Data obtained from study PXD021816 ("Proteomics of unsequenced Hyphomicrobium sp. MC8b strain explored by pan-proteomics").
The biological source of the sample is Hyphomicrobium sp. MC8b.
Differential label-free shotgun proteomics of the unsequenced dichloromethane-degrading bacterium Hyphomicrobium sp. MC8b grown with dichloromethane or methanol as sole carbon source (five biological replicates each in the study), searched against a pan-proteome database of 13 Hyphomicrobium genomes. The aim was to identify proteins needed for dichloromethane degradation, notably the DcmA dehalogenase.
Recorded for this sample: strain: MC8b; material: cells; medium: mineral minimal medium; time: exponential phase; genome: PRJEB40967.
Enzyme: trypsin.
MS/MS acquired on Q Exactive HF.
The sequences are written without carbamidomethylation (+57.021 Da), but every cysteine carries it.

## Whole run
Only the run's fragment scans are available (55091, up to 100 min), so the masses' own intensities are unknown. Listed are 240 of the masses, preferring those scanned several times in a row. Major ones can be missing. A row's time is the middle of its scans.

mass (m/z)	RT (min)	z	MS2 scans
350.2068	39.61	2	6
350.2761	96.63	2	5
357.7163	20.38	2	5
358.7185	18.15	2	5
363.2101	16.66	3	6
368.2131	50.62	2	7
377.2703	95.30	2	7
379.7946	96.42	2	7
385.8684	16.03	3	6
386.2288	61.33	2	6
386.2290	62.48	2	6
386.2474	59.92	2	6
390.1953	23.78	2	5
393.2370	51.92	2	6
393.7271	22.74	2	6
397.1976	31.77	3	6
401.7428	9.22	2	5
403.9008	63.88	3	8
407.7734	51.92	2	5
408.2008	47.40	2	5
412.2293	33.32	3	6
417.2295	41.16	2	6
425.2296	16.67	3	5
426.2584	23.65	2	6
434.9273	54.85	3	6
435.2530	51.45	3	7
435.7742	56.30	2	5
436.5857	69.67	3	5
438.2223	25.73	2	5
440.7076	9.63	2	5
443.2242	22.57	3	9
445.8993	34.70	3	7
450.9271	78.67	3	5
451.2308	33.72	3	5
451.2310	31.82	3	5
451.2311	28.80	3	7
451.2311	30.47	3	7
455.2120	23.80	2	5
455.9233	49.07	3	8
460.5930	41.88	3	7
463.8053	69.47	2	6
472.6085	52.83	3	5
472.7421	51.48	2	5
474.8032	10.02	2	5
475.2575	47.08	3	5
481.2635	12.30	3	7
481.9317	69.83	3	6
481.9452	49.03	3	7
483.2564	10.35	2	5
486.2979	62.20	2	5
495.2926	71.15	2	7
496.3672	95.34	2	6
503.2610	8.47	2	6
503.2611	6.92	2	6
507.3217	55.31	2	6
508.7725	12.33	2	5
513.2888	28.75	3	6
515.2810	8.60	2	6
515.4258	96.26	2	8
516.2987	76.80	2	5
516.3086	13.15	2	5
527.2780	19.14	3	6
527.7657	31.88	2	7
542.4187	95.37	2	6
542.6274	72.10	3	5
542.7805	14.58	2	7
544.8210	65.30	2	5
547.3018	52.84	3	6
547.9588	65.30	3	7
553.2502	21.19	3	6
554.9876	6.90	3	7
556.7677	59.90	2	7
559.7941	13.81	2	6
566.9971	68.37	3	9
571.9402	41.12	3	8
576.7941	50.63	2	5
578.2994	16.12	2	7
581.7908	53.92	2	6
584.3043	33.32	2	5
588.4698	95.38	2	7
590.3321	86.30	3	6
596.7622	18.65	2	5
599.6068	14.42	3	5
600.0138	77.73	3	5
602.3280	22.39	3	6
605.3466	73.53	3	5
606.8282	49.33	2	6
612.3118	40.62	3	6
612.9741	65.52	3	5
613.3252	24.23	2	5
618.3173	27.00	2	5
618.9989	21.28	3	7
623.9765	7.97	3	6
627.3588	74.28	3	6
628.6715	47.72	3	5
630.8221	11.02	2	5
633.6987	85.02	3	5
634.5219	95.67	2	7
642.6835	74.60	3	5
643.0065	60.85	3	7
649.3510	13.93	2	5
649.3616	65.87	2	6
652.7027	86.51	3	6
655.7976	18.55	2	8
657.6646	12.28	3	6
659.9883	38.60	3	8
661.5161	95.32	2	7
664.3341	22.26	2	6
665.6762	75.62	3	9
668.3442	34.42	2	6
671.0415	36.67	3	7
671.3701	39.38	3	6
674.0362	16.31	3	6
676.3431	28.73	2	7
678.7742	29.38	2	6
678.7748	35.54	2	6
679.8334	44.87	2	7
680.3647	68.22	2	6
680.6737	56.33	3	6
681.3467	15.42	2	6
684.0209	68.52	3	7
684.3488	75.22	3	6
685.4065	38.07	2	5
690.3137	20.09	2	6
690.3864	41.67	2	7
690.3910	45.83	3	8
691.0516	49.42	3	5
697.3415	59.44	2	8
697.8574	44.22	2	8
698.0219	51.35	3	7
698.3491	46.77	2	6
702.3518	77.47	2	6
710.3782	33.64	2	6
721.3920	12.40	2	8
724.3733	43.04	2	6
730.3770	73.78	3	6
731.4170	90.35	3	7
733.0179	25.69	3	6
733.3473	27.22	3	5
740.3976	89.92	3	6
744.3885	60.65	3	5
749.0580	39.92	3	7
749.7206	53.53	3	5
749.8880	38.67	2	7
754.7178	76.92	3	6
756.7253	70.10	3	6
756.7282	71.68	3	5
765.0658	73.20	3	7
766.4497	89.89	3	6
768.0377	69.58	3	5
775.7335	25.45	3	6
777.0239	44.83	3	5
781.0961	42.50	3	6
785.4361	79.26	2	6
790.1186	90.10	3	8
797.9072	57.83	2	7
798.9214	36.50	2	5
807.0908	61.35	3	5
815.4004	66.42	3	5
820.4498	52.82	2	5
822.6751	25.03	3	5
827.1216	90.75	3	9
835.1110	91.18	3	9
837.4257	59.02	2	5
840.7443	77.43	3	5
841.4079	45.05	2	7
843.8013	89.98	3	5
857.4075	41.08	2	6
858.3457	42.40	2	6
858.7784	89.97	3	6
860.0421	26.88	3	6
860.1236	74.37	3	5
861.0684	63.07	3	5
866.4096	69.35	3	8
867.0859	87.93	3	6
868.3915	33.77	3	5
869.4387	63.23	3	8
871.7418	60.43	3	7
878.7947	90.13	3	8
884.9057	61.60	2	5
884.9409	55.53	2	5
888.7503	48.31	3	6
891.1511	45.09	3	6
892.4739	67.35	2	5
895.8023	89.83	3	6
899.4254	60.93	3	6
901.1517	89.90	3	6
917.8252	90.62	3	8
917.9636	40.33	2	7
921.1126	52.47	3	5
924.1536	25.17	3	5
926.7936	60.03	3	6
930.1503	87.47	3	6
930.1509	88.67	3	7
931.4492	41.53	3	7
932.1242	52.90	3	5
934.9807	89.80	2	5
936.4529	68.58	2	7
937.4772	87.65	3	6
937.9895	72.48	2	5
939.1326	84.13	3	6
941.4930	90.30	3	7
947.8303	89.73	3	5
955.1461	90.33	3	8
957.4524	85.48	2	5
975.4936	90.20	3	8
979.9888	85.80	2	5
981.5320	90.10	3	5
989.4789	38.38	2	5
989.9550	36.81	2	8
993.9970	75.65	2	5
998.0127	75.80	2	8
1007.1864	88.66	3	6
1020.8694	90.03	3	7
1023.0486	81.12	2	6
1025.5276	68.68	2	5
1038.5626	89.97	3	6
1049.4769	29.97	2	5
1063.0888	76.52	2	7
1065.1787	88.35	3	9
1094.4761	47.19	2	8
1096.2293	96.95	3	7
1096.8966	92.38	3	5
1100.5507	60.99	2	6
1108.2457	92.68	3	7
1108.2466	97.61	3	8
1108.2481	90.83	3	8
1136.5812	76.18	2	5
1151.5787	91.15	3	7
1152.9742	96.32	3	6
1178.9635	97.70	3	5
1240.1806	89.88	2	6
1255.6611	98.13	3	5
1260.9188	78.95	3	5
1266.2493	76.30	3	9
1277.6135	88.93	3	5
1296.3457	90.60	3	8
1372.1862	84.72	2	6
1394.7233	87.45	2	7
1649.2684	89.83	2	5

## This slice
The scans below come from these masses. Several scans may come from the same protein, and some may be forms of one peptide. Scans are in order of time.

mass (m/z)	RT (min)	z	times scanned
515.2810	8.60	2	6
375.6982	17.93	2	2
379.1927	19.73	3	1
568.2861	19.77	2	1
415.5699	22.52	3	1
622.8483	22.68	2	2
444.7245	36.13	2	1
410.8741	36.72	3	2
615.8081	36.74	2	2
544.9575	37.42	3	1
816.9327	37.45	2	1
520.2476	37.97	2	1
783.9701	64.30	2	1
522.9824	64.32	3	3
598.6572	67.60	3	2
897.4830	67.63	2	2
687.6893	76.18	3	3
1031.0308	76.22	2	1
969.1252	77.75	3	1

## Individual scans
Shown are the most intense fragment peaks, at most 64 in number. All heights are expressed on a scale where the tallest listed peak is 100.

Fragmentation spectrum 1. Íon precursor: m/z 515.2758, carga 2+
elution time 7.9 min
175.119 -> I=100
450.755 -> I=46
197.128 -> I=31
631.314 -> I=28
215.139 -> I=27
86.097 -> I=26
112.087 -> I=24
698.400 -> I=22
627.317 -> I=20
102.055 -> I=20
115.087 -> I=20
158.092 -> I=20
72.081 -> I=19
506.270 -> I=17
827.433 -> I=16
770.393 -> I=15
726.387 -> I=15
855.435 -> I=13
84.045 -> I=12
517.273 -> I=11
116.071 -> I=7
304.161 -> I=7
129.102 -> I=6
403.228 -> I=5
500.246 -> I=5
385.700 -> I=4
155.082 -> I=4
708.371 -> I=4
Candidates:
* ELRNNVER, 0.99
Ion assignments: 175.119 y1+ +R, 304.161 y2+ +E, 403.228 y3+ +V, 517.273 y4+ +N, 631.314 y5+ +N, 450.755 y7++ +LR, 627.317 b5+, 726.387 b6+ +V, 855.435 b7+ +E, 158.092 y1-NH3+, 500.246 y4-NH3+, 770.393 y6-NH3+, 385.700 y6-NH3++, 708.371 b6-H2O+, 102.055 a1+, 215.139 a2+, 827.433 a7+, 506.270 precursor-H2O++, 72.081 imm. V, 84.045 imm. E-H2O, 86.097 imm. L/I, 112.087 imm. R-NH3

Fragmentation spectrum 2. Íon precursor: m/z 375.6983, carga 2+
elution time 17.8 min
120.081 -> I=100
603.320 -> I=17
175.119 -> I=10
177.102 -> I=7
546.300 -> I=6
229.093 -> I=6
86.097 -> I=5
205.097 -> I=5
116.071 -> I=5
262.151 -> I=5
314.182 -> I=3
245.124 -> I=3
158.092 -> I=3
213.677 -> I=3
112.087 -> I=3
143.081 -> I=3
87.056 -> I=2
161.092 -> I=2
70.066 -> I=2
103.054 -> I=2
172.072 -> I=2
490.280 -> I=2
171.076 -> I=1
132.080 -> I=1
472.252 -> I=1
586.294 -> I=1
Candidates:
* FGGNISR, 0.98
Ion assignments: 175.119 y1+ +R, 262.151 y2+ +S, 546.300 y5+ +GNI, 603.320 y6+ +G, 205.097 b2+ +FG, 158.092 y1-NH3+, 245.124 y2-NH3+, 472.252 y4-NH3+, 586.294 y6-NH3+, 177.102 a2+, 172.072 internal GN, 229.093 internal GGN, 86.097 imm. L/I, 87.056 imm. N, 112.087 imm. R-NH3, 120.081 imm. F

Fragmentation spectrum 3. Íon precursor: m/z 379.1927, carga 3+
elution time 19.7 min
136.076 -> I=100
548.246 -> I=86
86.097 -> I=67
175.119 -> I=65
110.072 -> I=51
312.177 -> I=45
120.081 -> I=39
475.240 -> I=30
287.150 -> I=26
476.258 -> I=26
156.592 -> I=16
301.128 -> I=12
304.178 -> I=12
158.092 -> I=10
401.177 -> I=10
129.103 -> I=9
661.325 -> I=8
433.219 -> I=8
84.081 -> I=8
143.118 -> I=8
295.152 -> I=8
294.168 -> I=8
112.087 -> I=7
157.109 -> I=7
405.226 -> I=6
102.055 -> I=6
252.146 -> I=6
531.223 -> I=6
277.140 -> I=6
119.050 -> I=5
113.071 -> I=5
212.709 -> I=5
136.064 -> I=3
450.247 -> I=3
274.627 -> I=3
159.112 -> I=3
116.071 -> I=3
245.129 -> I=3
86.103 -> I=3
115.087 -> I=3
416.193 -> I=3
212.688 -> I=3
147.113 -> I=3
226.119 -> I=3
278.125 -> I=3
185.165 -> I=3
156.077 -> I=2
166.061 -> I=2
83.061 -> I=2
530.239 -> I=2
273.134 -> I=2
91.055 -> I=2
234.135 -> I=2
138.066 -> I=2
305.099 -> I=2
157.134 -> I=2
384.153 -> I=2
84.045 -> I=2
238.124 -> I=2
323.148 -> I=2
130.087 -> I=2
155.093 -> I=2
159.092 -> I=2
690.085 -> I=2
Candidates:
* FREDLYHR, 0.99
Ion assignments: 175.119 y1+ +R, 312.177 y2+ +H, 156.592 y2++, 475.240 y3+ +Y, 238.124 y3++, 304.178 b2+ +FR, 433.219 b3+ +E, 548.246 b4+ +D, 274.627 b4++, 661.325 b5+ +L, 157.109 y1-H2O+, 158.092 y1-NH3+, 294.168 y2-H2O+, 295.152 y2-NH3+, 287.150 b2-NH3+, 416.193 b3-NH3+, 530.239 b4-H2O+, 531.223 b4-NH3+, 405.226 a3+, 273.134 internal YH-CO, 301.128 internal YH, 401.177 internal RED, 84.045 imm. E-H2O, 86.097 imm. L/I, 102.055 imm. E, 110.072 imm. H, 112.087 imm. R-NH3, 120.081 imm. F, 136.076 imm. Y

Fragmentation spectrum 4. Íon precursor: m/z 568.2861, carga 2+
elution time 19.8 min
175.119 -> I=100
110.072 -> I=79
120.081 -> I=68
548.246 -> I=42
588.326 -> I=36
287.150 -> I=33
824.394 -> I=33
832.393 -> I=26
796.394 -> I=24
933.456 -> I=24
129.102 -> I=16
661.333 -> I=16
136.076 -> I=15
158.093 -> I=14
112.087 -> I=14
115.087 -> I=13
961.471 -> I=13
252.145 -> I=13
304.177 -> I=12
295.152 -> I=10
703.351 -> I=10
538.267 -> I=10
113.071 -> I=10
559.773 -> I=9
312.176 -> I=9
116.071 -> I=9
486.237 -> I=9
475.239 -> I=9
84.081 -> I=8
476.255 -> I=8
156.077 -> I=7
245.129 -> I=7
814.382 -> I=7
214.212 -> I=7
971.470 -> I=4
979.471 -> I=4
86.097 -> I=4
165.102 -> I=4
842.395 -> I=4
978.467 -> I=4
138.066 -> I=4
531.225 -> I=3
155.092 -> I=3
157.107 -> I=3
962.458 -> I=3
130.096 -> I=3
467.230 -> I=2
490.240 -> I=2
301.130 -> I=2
The same neutral mass as scan 3, in a different charge state and at about the same time. The peaks in common include that scan's b2+, b4+, b5+, y1+, y2+ and y3+.
Candidates:
* FREDLYHR, 0.99
Ion assignments: 175.119 y1+ +R, 312.176 y2+ +H, 475.239 y3+ +Y, 588.326 y4+ +L, 703.351 y5+ +D, 832.393 y6+ +E, 304.177 b2+ +FR, 548.246 b4+ +ED, 661.333 b5+ +L, 824.394 b6+ +Y, 157.107 y1-H2O+, 158.093 y1-NH3+, 295.152 y2-NH3+, 814.382 y6-H2O+, 971.470 y7-NH3+, 486.237 y7-NH3++, 287.150 b2-NH3+, 531.225 b4-NH3+, 796.394 a6+, 559.773 precursor-NH3++, 301.130 internal YH, 86.097 imm. L/I, 110.072 imm. H, 112.087 imm. R-NH3, 120.081 imm. F, 136.076 imm. Y

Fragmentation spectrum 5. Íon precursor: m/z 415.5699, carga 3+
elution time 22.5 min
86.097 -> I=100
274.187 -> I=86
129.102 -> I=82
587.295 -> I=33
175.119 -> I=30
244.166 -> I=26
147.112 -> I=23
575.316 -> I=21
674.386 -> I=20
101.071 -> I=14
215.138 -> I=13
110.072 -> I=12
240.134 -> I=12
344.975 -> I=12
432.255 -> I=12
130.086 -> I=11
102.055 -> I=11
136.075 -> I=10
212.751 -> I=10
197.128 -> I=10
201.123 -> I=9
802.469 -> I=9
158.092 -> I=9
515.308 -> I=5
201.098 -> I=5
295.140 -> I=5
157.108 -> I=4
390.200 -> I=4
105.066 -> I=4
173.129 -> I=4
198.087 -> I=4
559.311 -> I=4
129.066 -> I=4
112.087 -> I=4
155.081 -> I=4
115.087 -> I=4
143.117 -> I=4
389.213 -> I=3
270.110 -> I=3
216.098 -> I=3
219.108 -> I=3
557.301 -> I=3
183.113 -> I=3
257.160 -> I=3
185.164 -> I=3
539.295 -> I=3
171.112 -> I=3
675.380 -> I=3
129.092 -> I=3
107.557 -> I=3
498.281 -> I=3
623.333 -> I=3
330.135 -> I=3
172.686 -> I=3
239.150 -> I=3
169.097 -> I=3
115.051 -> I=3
Candidates:
* LGGSQKVSVDVR, 0.95
Ion assignments: 175.119 y1+ +R, 274.187 y2+ +V, 389.213 y3+ +D, 575.316 y5+ +SV, 674.386 y6+ +V, 802.469 y7+ +K, 171.112 b2+ +LG, 157.108 y1-H2O+, 158.092 y1-NH3+, 257.160 y2-NH3+, 557.301 y5-H2O+, 143.117 a2+, 115.051 internal GG, 198.087 internal SQ-H2O, 216.098 internal SQ, 86.097 imm. L/I, 101.071 imm. Q, 112.087 imm. R-NH3

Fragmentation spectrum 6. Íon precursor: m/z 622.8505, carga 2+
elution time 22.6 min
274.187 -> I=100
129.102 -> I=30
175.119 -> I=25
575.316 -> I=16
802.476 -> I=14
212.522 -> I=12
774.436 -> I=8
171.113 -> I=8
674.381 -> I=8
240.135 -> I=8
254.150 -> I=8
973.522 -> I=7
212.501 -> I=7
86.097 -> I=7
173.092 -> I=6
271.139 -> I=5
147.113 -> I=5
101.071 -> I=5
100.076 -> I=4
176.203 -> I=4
The same neutral mass as scan 5, at another charge and at about the same time. The peaks in common include that scan's b2+, y1+, y2+, y5+, y6+ and y7+.
Candidates:
* LGGSQKVSVDVR, 0.95
Ion assignments: 175.119 y1+ +R, 274.187 y2+ +V, 575.316 y5+ +SVD, 674.381 y6+ +V, 802.476 y7+ +K, 171.113 b2+ +LG, 86.097 imm. L/I, 101.071 imm. Q

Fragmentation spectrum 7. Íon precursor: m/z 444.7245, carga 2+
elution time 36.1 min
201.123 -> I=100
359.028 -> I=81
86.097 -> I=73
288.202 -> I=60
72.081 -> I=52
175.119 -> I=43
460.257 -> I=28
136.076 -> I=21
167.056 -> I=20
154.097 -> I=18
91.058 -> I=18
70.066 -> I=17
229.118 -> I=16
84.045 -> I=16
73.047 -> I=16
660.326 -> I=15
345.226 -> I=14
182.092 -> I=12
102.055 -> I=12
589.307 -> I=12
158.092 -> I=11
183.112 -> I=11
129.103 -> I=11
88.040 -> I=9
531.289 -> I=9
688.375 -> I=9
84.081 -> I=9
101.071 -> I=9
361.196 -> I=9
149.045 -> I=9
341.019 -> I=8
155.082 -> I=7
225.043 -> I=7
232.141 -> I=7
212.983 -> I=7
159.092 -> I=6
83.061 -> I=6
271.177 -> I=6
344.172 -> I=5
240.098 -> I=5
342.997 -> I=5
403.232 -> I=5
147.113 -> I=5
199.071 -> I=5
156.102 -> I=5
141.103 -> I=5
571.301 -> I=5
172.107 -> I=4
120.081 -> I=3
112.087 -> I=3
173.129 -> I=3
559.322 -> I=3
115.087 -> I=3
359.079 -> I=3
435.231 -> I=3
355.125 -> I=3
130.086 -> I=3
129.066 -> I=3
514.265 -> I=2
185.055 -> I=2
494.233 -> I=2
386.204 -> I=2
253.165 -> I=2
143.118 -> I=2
Candidates:
* DLEQDIR, 0.85
Ion assignments: 175.119 y1+ +R, 288.202 y2+ +I, 403.232 y3+ +D, 531.289 y4+ +Q, 660.326 y5+ +E, 229.118 b2+ +DL, 158.092 y1-NH3+, 271.177 y2-NH3+, 386.204 y3-NH3+, 514.265 y4-NH3+, 88.040 a1+, 201.123 a2+, 84.045 imm. E-H2O, 86.097 imm. L/I, 101.071 imm. Q, 102.055 imm. E, 112.087 imm. R-NH3

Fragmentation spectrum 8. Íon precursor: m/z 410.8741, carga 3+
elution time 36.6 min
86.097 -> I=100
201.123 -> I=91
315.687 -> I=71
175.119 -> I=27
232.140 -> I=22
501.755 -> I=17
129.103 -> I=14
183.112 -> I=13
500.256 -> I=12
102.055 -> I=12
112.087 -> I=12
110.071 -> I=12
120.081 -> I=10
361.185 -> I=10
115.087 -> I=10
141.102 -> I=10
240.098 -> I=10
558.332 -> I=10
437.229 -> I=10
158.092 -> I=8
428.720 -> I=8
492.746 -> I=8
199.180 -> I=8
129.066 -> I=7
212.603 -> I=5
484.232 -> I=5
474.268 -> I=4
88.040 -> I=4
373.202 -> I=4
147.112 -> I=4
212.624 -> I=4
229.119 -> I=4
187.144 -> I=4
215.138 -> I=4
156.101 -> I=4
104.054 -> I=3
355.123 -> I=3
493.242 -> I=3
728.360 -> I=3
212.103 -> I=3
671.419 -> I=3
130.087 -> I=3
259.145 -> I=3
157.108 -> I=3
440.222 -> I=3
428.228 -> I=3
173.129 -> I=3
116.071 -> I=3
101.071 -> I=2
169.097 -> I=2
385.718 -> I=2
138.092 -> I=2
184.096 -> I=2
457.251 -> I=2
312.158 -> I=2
Candidates:
* DLEQDIREGR, 0.99
Ion assignments: 175.119 y1+ +R, 232.140 y2+ +G, 361.185 y3+ +E, 259.145 y4++ +R, 315.687 y5++ +I, 373.202 y6++ +D, 437.229 y7++ +Q, 501.755 y8++ +E, 229.119 b2+ +DL, 157.108 y1-H2O+, 158.092 y1-NH3+, 500.256 y4-NH3+, 728.360 y6-NH3+, 428.228 y7-H2O++, 428.720 y7-NH3++, 492.746 y8-H2O++, 493.242 y8-NH3++, 88.040 a1+, 201.123 a2+, 86.097 imm. L/I, 101.071 imm. Q, 102.055 imm. E, 112.087 imm. R-NH3

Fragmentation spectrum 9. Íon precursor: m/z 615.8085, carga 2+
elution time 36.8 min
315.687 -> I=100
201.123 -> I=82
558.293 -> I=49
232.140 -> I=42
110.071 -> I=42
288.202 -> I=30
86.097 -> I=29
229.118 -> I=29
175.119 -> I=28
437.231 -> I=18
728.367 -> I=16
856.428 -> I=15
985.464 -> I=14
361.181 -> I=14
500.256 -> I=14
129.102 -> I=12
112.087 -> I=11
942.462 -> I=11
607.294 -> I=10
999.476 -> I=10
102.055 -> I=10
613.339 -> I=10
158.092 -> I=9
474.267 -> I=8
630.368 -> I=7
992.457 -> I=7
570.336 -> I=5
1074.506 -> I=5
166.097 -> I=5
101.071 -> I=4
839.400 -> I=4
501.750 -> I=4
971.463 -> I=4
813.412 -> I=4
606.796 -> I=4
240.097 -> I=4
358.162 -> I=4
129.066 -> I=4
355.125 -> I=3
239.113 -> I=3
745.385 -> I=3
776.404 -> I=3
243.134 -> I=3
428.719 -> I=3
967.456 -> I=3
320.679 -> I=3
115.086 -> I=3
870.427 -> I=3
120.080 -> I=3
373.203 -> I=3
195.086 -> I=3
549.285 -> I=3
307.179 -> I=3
The same neutral mass as scan 8, in a different charge state and at about the same time. Recurring here: that scan's b2+, y1+, y2+, y3+, y5++, y6++, y7++ and y8++.
Candidates:
* DLEQDIREGR, 0.99
Ion assignments: 175.119 y1+ +R, 232.140 y2+ +G, 361.181 y3+ +E, 630.368 y5+ +IR, 315.687 y5++, 745.385 y6+ +D, 373.203 y6++, 437.231 y7++ +Q, 501.750 y8++ +E, 558.293 y9++ +L, 229.118 b2+ +DL, 358.162 b3+ +E, 870.427 b7+, 999.476 b8+ +E, 158.092 y1-NH3+, 500.256 y4-NH3+, 613.339 y5-NH3+, 307.179 y5-NH3++, 728.367 y6-NH3+, 856.428 y7-NH3+, 428.719 y7-NH3++, 985.464 y8-NH3+, 549.285 y9-H2O++, 201.123 a2+, 606.796 precursor-H2O++, 607.294 precursor-NH3++, 243.134 internal LE, 86.097 imm. L/I, 101.071 imm. Q, 102.055 imm. E, 112.087 imm. R-NH3

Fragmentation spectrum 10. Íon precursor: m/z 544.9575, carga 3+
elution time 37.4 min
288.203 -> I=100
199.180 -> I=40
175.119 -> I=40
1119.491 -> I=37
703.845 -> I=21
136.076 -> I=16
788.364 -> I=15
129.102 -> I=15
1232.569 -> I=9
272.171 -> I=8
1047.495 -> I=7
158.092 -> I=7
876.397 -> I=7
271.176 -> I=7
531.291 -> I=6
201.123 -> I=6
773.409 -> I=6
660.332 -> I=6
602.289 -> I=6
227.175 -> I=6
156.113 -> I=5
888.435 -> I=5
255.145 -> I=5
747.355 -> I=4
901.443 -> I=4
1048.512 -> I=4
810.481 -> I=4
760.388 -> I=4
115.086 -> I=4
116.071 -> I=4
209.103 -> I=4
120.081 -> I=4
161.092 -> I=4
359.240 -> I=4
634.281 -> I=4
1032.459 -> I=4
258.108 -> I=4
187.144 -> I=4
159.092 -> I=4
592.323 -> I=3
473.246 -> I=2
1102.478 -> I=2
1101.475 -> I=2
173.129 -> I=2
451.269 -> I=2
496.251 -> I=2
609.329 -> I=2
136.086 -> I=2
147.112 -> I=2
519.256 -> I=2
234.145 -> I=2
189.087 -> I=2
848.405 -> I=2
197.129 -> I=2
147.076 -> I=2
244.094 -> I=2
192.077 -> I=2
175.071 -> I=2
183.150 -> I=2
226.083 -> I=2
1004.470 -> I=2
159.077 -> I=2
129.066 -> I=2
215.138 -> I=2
Relative to scan 7, the neutral mass is about 744.42 Da heavier. Shared peaks include that scan's y1+, y2+, y4+ and y5+.
Candidates:
* IISSTSRDLEQDIR, 0.99
Ion assignments: 175.119 y1+ +R, 288.203 y2+ +I, 531.291 y4+ +QD, 660.332 y5+ +E, 773.409 y6+ +L, 888.435 y7+ +D, 703.845 y12++, 760.388 y13++ +I, 227.175 b2+ +II, 158.092 y1-NH3+, 271.176 y2-NH3+, 199.180 a2+, 147.076 internal SS-CO, 161.092 internal ST-CO, 173.129 internal IS-CO, 175.071 internal SS, 189.087 internal ST, 201.123 internal IS, 244.094 internal QD, 258.108 internal EQ

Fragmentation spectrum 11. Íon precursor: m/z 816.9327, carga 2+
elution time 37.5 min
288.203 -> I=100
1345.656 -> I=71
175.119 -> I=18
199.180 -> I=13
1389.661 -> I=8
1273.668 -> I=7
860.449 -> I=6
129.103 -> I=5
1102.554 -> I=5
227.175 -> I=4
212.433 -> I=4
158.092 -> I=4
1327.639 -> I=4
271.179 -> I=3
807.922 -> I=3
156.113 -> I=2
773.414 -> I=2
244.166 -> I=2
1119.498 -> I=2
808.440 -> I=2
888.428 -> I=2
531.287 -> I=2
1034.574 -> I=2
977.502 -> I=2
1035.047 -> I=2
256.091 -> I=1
Same neutral mass as scan 10, in a different charge state and at about the same time. The peaks in common include that scan's b2+, y1+, y2+, y4+ and y6+.
Candidates:
* IISSTSRDLEQDIR, 0.90
Ion assignments: 175.119 y1+ +R, 288.203 y2+ +I, 531.287 y4+ +QD, 773.414 y6+ +LE, 227.175 b2+ +II, 860.449 b8+, 1345.656 b12+, 158.092 y1-NH3+, 271.179 y2-NH3+, 1389.661 y12-NH3+, 1327.639 b12-H2O+, 199.180 a2+, 807.922 precursor-H2O++

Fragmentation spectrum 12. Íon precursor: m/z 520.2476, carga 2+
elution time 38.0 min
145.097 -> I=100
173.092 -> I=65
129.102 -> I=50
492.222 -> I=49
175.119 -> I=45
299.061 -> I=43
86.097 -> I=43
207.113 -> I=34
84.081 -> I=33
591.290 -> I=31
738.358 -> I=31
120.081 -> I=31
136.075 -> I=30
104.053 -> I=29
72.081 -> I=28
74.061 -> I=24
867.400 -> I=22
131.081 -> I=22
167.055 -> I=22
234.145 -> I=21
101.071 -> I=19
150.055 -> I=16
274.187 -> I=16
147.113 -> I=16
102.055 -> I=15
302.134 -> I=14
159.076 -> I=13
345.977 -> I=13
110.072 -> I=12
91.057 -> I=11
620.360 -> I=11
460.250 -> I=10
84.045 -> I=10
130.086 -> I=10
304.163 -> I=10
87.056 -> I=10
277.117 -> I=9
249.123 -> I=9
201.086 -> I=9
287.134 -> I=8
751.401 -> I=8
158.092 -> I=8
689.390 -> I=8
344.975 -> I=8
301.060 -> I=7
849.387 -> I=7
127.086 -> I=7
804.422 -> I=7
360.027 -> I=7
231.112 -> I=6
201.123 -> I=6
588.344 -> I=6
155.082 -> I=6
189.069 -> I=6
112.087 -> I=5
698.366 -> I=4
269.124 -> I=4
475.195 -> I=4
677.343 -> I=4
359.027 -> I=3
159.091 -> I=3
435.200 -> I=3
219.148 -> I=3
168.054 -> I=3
Candidates:
* TAEFVGMER, 0.99
Ion assignments: 175.119 y1+ +R, 304.163 y2+ +E, 435.200 y3+ +M, 492.222 y4+ +G, 591.290 y5+ +V, 738.358 y6+ +F, 867.400 y7+ +E, 173.092 b2+ +TA, 302.134 b3+ +E, 158.092 y1-NH3+, 287.134 y2-NH3+, 475.195 y4-NH3+, 849.387 y7-H2O+, 155.082 b2-H2O+, 74.061 a1+, 145.097 a2+, 189.069 internal GM, 201.086 internal AE, 249.123 internal EF-CO, 277.117 internal EF, 72.081 imm. V, 84.045 imm. E-H2O, 102.055 imm. E, 104.053 imm. M, 112.087 imm. R-NH3, 120.081 imm. F

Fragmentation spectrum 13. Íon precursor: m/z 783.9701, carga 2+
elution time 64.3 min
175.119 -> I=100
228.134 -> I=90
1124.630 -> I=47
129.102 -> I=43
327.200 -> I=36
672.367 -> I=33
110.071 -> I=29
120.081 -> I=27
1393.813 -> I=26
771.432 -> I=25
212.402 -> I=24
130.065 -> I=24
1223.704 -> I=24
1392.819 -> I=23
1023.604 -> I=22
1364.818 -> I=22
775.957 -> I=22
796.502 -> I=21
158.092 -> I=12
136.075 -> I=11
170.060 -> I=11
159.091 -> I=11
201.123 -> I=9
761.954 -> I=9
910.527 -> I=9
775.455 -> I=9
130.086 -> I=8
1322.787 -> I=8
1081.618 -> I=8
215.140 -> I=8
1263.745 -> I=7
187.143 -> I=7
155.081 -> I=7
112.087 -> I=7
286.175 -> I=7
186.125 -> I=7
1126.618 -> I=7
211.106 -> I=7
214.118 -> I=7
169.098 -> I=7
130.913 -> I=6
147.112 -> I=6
Candidates:
* LNVVTLRVPSLAER, 0.90
Ion assignments: 175.119 y1+ +R, 672.367 y6+, 771.432 y7+ +V, 228.134 b2+ +LN, 327.200 b3+ +V, 796.502 b7+, 1392.819 b13+, 158.092 y1-NH3+, 1223.704 y11-NH3+, 1322.787 y12-NH3+, 211.106 b2-NH3+, 1364.818 a13+, 775.455 precursor-NH3++, 186.125 internal NV-CO, 187.143 internal TL-CO, 201.123 internal VT, 214.118 internal NV, 215.140 internal TL, 112.087 imm. R-NH3, 1393.813 b13+ 13C

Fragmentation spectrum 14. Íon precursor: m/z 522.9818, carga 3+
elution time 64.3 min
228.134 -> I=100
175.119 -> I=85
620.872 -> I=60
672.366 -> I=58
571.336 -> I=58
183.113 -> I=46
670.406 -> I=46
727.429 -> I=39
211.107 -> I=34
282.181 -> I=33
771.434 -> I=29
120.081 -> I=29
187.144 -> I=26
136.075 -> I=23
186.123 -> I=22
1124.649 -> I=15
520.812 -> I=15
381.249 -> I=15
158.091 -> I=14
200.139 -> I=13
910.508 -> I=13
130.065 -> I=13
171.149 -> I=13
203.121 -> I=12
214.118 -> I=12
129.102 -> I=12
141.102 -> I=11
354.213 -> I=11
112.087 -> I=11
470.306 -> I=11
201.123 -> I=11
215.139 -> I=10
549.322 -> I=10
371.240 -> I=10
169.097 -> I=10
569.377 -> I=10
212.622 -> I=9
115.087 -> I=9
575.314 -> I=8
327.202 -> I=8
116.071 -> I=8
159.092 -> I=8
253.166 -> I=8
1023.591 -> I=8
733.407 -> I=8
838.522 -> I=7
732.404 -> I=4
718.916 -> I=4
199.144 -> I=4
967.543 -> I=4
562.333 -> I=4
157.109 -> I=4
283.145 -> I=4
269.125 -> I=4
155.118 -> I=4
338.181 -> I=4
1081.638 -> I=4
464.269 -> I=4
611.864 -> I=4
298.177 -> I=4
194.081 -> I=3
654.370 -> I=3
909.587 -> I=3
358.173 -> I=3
The same neutral mass as scan 13, at another charge and at about the same time. Recurring here: that scan's b2+, b3+, y1+, y6+ and y7+.
Candidates:
* LNVVTLRVPSLAER, 0.99
Ion assignments: 175.119 y1+ +R, 575.314 y5+, 672.366 y6+ +P, 771.434 y7+ +V, 464.269 y8++ +R, 520.812 y9++ +L, 571.336 y10++ +T, 620.872 y11++ +V, 670.406 y12++ +V, 727.429 y13++ +N, 228.134 b2+ +LN, 327.202 b3+ +V, 157.109 y1-H2O+, 158.091 y1-NH3+, 358.173 y3-NH3+, 910.508 y8-NH3+, 1023.591 y9-NH3+, 1124.649 y10-NH3+, 562.333 y10-H2O++, 611.864 y11-H2O++, 718.916 y13-NH3++, 211.107 b2-NH3+, 200.139 a2+, 171.149 internal VV-CO, 183.113 internal VT-H2O, 186.123 internal NV-CO, 187.144 internal TL-CO, 199.144 internal VV, 201.123 internal VT, 214.118 internal NV, 215.139 internal TL, 298.177 internal PSL, 371.240 internal TLR, 470.306 internal VTLR, 112.087 imm. R-NH3

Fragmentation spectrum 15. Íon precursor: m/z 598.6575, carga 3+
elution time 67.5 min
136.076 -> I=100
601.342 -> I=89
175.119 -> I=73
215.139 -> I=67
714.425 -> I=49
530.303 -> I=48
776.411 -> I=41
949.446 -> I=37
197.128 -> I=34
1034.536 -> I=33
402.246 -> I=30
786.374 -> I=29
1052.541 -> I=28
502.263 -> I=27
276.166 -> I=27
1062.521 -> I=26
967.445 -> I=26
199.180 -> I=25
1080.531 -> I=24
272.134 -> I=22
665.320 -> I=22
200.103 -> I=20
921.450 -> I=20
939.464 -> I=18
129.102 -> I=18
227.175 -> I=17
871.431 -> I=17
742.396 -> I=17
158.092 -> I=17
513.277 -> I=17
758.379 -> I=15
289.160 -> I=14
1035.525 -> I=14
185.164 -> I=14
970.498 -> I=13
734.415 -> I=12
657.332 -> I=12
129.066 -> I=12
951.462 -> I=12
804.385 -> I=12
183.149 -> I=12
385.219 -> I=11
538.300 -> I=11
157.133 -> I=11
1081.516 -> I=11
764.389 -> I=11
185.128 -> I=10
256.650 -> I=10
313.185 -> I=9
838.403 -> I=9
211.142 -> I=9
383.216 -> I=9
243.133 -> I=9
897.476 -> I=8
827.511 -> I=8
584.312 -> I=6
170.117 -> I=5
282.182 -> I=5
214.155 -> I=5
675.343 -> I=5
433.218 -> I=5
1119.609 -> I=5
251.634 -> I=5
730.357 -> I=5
Candidates:
* EIFEREYLLAQINR, 0.99
Ion assignments: 175.119 y1+ +R, 289.160 y2+ +N, 402.246 y3+ +I, 530.303 y4+ +Q, 601.342 y5+ +A, 714.425 y6+ +L, 827.511 y7+ +L, 1119.609 y9+ +EY, 776.411 y12++ +FER, 243.133 b2+ +EI, 675.343 b5+ +FER, 804.385 b6+ +E, 967.445 b7+ +Y, 1080.531 b8+ +L, 158.092 y1-NH3+, 272.134 y2-NH3+, 385.219 y3-NH3+, 513.277 y4-NH3+, 584.312 y5-NH3+, 657.332 b5-H2O+, 786.374 b6-H2O+, 949.446 b7-H2O+, 1062.521 b8-H2O+, 215.139 a2+, 1052.541 a8+, 897.476 precursor++, 157.133 internal LA-CO, 185.128 internal LA, 199.180 internal LL-CO, 200.103 internal AQ, 227.175 internal LL, 313.185 internal LAQ, 433.218 internal FER, 136.076 imm. Y

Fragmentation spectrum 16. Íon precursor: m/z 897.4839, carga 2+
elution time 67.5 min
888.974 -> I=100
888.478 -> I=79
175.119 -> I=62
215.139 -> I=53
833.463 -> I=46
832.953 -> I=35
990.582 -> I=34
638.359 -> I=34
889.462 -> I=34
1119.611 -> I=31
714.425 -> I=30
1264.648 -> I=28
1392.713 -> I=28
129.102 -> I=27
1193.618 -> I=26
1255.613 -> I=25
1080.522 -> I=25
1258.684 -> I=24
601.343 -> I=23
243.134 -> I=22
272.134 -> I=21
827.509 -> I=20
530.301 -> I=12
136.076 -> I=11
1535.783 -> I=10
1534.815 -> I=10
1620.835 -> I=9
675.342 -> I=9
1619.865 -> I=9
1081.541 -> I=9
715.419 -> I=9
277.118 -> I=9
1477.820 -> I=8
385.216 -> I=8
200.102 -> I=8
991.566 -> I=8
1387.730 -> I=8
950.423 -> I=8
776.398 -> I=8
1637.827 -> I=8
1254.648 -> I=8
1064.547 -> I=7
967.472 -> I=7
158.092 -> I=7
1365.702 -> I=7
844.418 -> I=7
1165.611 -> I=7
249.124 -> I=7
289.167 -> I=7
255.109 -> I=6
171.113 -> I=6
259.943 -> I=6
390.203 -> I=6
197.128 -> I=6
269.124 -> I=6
The same neutral mass as scan 15, at another charge and at about the same time. Shared peaks include scan 15's b8+, y1+, y2+, y4+, y5+, y6+, y7+ and y9+.
Candidates:
* EIFEREYLLAQINR, 0.99
Ion assignments: 175.119 y1+ +R, 289.167 y2+ +N, 530.301 y4+ +QI, 601.343 y5+ +A, 714.425 y6+ +L, 827.509 y7+ +L, 990.582 y8+ +Y, 1119.611 y9+ +E, 638.359 y10++ +R, 832.953 y13++ +IFE, 243.134 b2+ +EI, 390.203 b3+ +F, 675.342 b5+ +ER, 1080.522 b8+ +EYL, 1193.618 b9+ +L, 1264.648 b10+ +A, 1392.713 b11+ +Q, 1619.865 b13+ +IN, 158.092 y1-NH3+, 272.134 y2-NH3+, 385.216 y3-NH3+, 1258.684 y10-NH3+, 1387.730 y11-NH3+, 1534.815 y12-NH3+, 950.423 b7-NH3+, 215.139 a2+, 888.478 precursor-H2O++, 888.974 precursor-NH3++, 200.102 internal AQ, 249.124 internal FE-CO, 277.118 internal FE, 136.076 imm. Y

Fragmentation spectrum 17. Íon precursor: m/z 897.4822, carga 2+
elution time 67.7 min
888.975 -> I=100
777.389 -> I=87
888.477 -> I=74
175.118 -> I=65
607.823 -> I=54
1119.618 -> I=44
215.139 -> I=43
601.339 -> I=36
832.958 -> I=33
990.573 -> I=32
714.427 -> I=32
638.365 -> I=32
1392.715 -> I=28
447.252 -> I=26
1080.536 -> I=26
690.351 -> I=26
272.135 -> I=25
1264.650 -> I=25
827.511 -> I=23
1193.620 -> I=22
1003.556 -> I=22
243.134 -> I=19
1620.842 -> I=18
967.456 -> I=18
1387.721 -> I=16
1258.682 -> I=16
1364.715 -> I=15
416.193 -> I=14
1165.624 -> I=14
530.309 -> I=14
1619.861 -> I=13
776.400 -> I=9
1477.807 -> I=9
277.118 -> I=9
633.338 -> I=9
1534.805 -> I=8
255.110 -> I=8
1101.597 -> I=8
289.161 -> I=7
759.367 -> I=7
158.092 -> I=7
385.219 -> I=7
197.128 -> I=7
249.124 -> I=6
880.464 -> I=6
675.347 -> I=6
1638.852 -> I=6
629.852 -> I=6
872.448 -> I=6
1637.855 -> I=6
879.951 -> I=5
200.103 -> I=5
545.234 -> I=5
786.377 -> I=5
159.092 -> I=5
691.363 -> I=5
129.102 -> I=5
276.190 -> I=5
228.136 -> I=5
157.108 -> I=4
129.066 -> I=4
The same neutral mass as scan 15, in a different charge state and at about the same time. Shared peaks include that scan's b8+, y1+, y2+, y4+, y5+, y6+, y7+ and y9+.
Candidates:
* EIFEREYLLAQINR, 0.99
Ion assignments: 175.118 y1+ +R, 289.161 y2+ +N, 530.309 y4+ +QI, 601.339 y5+ +A, 714.427 y6+ +L, 827.511 y7+ +L, 990.573 y8+ +Y, 1119.618 y9+ +E, 638.365 y10++ +R, 832.958 y13++ +IFE, 243.134 b2+ +EI, 675.347 b5+ +FER, 967.456 b7+ +EY, 1080.536 b8+ +L, 1193.620 b9+ +L, 1264.650 b10+ +A, 1392.715 b11+ +Q, 1619.861 b13+ +IN, 157.108 y1-H2O+, 158.092 y1-NH3+, 272.135 y2-NH3+, 385.219 y3-NH3+, 1101.597 y9-H2O+, 1258.682 y10-NH3+, 629.852 y10-NH3++, 1387.721 y11-NH3+, 1534.805 y12-NH3+, 786.377 b6-H2O+, 215.139 a2+, 1165.624 a9+, 1364.715 a11+, 888.477 precursor-H2O++, 888.975 precursor-NH3++, 200.103 internal AQ, 228.136 internal IN, 249.124 internal FE-CO, 277.118 internal FE

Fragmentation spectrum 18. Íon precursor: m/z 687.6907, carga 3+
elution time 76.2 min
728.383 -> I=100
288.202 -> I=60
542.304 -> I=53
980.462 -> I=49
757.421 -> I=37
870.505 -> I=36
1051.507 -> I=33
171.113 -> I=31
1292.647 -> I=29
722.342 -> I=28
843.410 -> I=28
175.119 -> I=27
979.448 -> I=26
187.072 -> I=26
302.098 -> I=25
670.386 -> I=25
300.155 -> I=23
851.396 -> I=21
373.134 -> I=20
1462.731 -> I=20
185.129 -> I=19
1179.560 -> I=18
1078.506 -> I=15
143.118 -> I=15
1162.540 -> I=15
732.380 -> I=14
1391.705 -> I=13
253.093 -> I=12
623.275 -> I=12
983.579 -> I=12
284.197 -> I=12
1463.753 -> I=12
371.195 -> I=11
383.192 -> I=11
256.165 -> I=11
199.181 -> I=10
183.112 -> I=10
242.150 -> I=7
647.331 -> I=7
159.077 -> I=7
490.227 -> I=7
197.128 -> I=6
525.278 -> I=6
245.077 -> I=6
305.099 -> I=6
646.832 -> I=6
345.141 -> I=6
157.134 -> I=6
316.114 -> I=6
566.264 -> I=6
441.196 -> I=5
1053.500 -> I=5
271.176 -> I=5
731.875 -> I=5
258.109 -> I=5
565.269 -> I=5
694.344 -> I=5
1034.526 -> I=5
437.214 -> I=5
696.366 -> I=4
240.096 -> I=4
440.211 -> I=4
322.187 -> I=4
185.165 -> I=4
Candidates:
* IGEDAIAVLQAHDWPGNVR, 0.99
Ion assignments: 175.119 y1+ +R, 542.304 y5+, 728.383 y6+ +W, 843.410 y7+ +D, 980.462 y8+ +H, 1051.507 y9+ +A, 1179.560 y10+ +Q, 1292.647 y11+ +L, 646.832 y11++, 1391.705 y12+ +V, 696.366 y12++, 731.875 y13++ +A, 171.113 b2+ +IG, 300.155 b3+ +E, 525.278 y5-NH3+, 1162.540 y10-NH3+, 143.118 a2+, 157.134 internal AI-CO, 159.077 internal GE-CO, 185.129 internal AI, 187.072 internal GE, 242.150 internal LQ, 245.077 internal ED, 253.093 internal HD, 256.165 internal AIA, 284.197 internal IAV, 302.098 internal GED, 316.114 internal EDA, 371.195 internal DAIA, 373.134 internal GEDA, 647.331 y11++ 13C

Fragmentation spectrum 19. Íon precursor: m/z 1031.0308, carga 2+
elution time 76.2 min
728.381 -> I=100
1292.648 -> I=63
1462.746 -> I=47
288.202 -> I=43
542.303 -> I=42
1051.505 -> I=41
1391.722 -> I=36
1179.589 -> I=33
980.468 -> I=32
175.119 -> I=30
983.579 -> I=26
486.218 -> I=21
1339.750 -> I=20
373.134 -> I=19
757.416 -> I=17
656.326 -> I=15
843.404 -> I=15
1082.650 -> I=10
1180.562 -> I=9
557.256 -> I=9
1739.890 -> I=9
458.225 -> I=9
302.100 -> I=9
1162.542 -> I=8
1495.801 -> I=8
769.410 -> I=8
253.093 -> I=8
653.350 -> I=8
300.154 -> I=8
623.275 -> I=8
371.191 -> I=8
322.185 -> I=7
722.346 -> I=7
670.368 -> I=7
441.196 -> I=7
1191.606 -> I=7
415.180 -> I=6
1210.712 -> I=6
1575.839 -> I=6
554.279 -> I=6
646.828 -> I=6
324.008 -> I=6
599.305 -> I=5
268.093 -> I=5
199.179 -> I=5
Same neutral mass as scan 18, at another charge and at about the same time. Shared peaks include that scan's y5+, y6+, y7+, y8+, y9+, y11+, y11++ and y12+.
Candidates:
* IGEDAIAVLQAHDWPGNVR, 0.99
Ion assignments: 175.119 y1+ +R, 542.303 y5+, 728.381 y6+ +W, 843.404 y7+ +D, 980.468 y8+ +H, 1051.505 y9+ +A, 1292.648 y11+ +LQ, 646.828 y11++, 1391.722 y12+ +V, 1462.746 y13+ +A, 1575.839 y14+ +I, 300.154 b3+ +IGE, 415.180 b4+ +D, 486.218 b5+ +A, 599.305 b6+ +I, 769.410 b8+ +AV, 1162.542 y10-NH3+, 458.225 a5+, 253.093 internal HD, 302.100 internal GED, 371.191 internal DAIA, 373.134 internal GEDA

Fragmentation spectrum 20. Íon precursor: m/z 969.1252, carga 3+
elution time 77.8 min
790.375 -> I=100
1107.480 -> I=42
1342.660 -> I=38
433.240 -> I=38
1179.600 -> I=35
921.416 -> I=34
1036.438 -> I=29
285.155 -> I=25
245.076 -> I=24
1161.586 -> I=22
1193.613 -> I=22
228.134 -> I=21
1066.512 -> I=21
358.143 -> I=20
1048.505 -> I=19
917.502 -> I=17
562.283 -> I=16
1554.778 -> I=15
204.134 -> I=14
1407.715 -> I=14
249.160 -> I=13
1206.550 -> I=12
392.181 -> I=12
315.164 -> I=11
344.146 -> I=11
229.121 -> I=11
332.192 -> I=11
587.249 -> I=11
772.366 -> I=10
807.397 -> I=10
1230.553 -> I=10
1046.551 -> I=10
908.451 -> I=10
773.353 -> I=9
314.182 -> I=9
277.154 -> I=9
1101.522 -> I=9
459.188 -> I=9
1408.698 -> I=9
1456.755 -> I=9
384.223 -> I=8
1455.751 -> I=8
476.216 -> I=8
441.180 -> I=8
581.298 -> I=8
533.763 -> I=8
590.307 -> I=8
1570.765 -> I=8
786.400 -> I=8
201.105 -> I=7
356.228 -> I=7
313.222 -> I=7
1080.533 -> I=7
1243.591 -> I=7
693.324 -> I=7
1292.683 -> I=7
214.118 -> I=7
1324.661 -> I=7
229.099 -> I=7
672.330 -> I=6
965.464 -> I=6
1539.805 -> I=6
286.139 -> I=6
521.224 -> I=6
Candidates:
* VGALEEAHTGTLYIDEVADMPMETQGK, 0.99
Ion assignments: 204.134 y2+ +GK, 332.192 y3+ +Q, 433.240 y4+ +T, 562.283 y5+ +E, 693.324 y6+ +M, 790.375 y7+ +P, 921.416 y8+ +M, 1036.438 y9+ +D, 1107.480 y10+ +A, 1206.550 y11+ +V, 228.134 b3+ +VGA, 807.397 b8+, 908.451 b9+ +T, 965.464 b10+ +G, 1066.512 b11+ +T, 533.763 b11++, 1179.600 b12+ +L, 590.307 b12++, 1342.660 b13+ +Y, 1455.751 b14+ +I, 1570.765 b15+ +D, 314.182 y3-H2O+, 315.164 y3-NH3+, 772.366 y7-H2O+, 773.353 y7-NH3+, 581.298 b6-H2O+, 1048.505 b11-H2O+, 1161.586 b12-H2O+, 1324.661 b13-H2O+, 201.105 internal MP-CO, 229.099 internal MP, 245.076 internal DE, 249.160 internal LY-CO, 277.154 internal LY, 286.139 internal VAD, 344.146 internal DEV, 358.143 internal PME, 392.181 internal YID, 459.188 internal PMET, 521.224 internal YIDE, 587.249 internal PMETQ, 1456.755 b14+ 13C

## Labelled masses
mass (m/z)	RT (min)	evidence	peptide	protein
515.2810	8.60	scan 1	ELRNNVER	Two-component system, NtrC family, nitrogen regulation response regulator NtrX (A0A1I7NWG6)
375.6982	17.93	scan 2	FGGNISR	Two-component system, NtrC family, nitrogen regulation response regulator NtrX (A0A1I7NWG6)
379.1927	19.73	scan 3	FREDLYHR	Two-component system, NtrC family, nitrogen regulation response regulator NtrX (A0A1I7NWG6)
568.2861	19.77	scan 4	FREDLYHR	Two-component system, NtrC family, nitrogen regulation response regulator NtrX (A0A1I7NWG6)
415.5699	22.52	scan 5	LGGSQKVSVDVR	Two-component system, NtrC family, nitrogen regulation response regulator NtrX (A0A1I7NWG6)
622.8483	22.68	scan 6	LGGSQKVSVDVR	Two-component system, NtrC family, nitrogen regulation response regulator NtrX (A0A1I7NWG6)
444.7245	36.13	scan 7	DLEQDIR	Two-component system, NtrC family, nitrogen regulation response regulator NtrX (A0A1I7NWG6)
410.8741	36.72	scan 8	DLEQDIREGR	Two-component system, NtrC family, nitrogen regulation response regulator NtrX (A0A1I7NWG6)
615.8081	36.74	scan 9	DLEQDIREGR	Two-component system, NtrC family, nitrogen regulation response regulator NtrX (A0A1I7NWG6)
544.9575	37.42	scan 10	IISSTSRDLEQDIR	Two-component system, NtrC family, nitrogen regulation response regulator NtrX (A0A1I7NWG6)
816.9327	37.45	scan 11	IISSTSRDLEQDIR	Two-component system, NtrC family, nitrogen regulation response regulator NtrX (A0A1I7NWG6)
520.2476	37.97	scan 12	TAEFVGMER	Two-component system, NtrC family, nitrogen regulation response regulator NtrX (A0A1I7NWG6)
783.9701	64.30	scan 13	LNVVTLRVPSLAER	Two-component system, NtrC family, nitrogen regulation response regulator NtrX (A0A1I7NWG6)
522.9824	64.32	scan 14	LNVVTLRVPSLAER	Two-component system, NtrC family, nitrogen regulation response regulator NtrX (A0A1I7NWG6)
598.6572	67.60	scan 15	EIFEREYLLAQINR	Two-component system, NtrC family, nitrogen regulation response regulator NtrX (A0A1I7NWG6)
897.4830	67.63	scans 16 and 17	EIFEREYLLAQINR	Two-component system, NtrC family, nitrogen regulation response regulator NtrX (A0A1I7NWG6)
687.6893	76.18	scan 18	IGEDAIAVLQAHDWPGNVR	Two-component system, NtrC family, nitrogen regulation response regulator NtrX (A0A1I7NWG6)
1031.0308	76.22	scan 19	IGEDAIAVLQAHDWPGNVR	Two-component system, NtrC family, nitrogen regulation response regulator NtrX (A0A1I7NWG6)
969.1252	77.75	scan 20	VGALEEAHTGTLYIDEVADMPMETQGK	Two-component system, NtrC family, nitrogen regulation response regulator NtrX (A0A1I7NWG6)

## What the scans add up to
- Scans 1, 2, 3, 4, 5, 6, 7, 8, 9, 10, 11, 12, 13, 14, 15, 16, 17, 18, 19 and 20: 12 peptides of Two-component system, NtrC family, nitrogen regulation response regulator NtrX (SAMN04488557_4015, A0A1I7NWG6, Hyphomicrobium facile). These scans cover residues 224-250, 263-313, 339-365 and 412-441 of its 466 residues.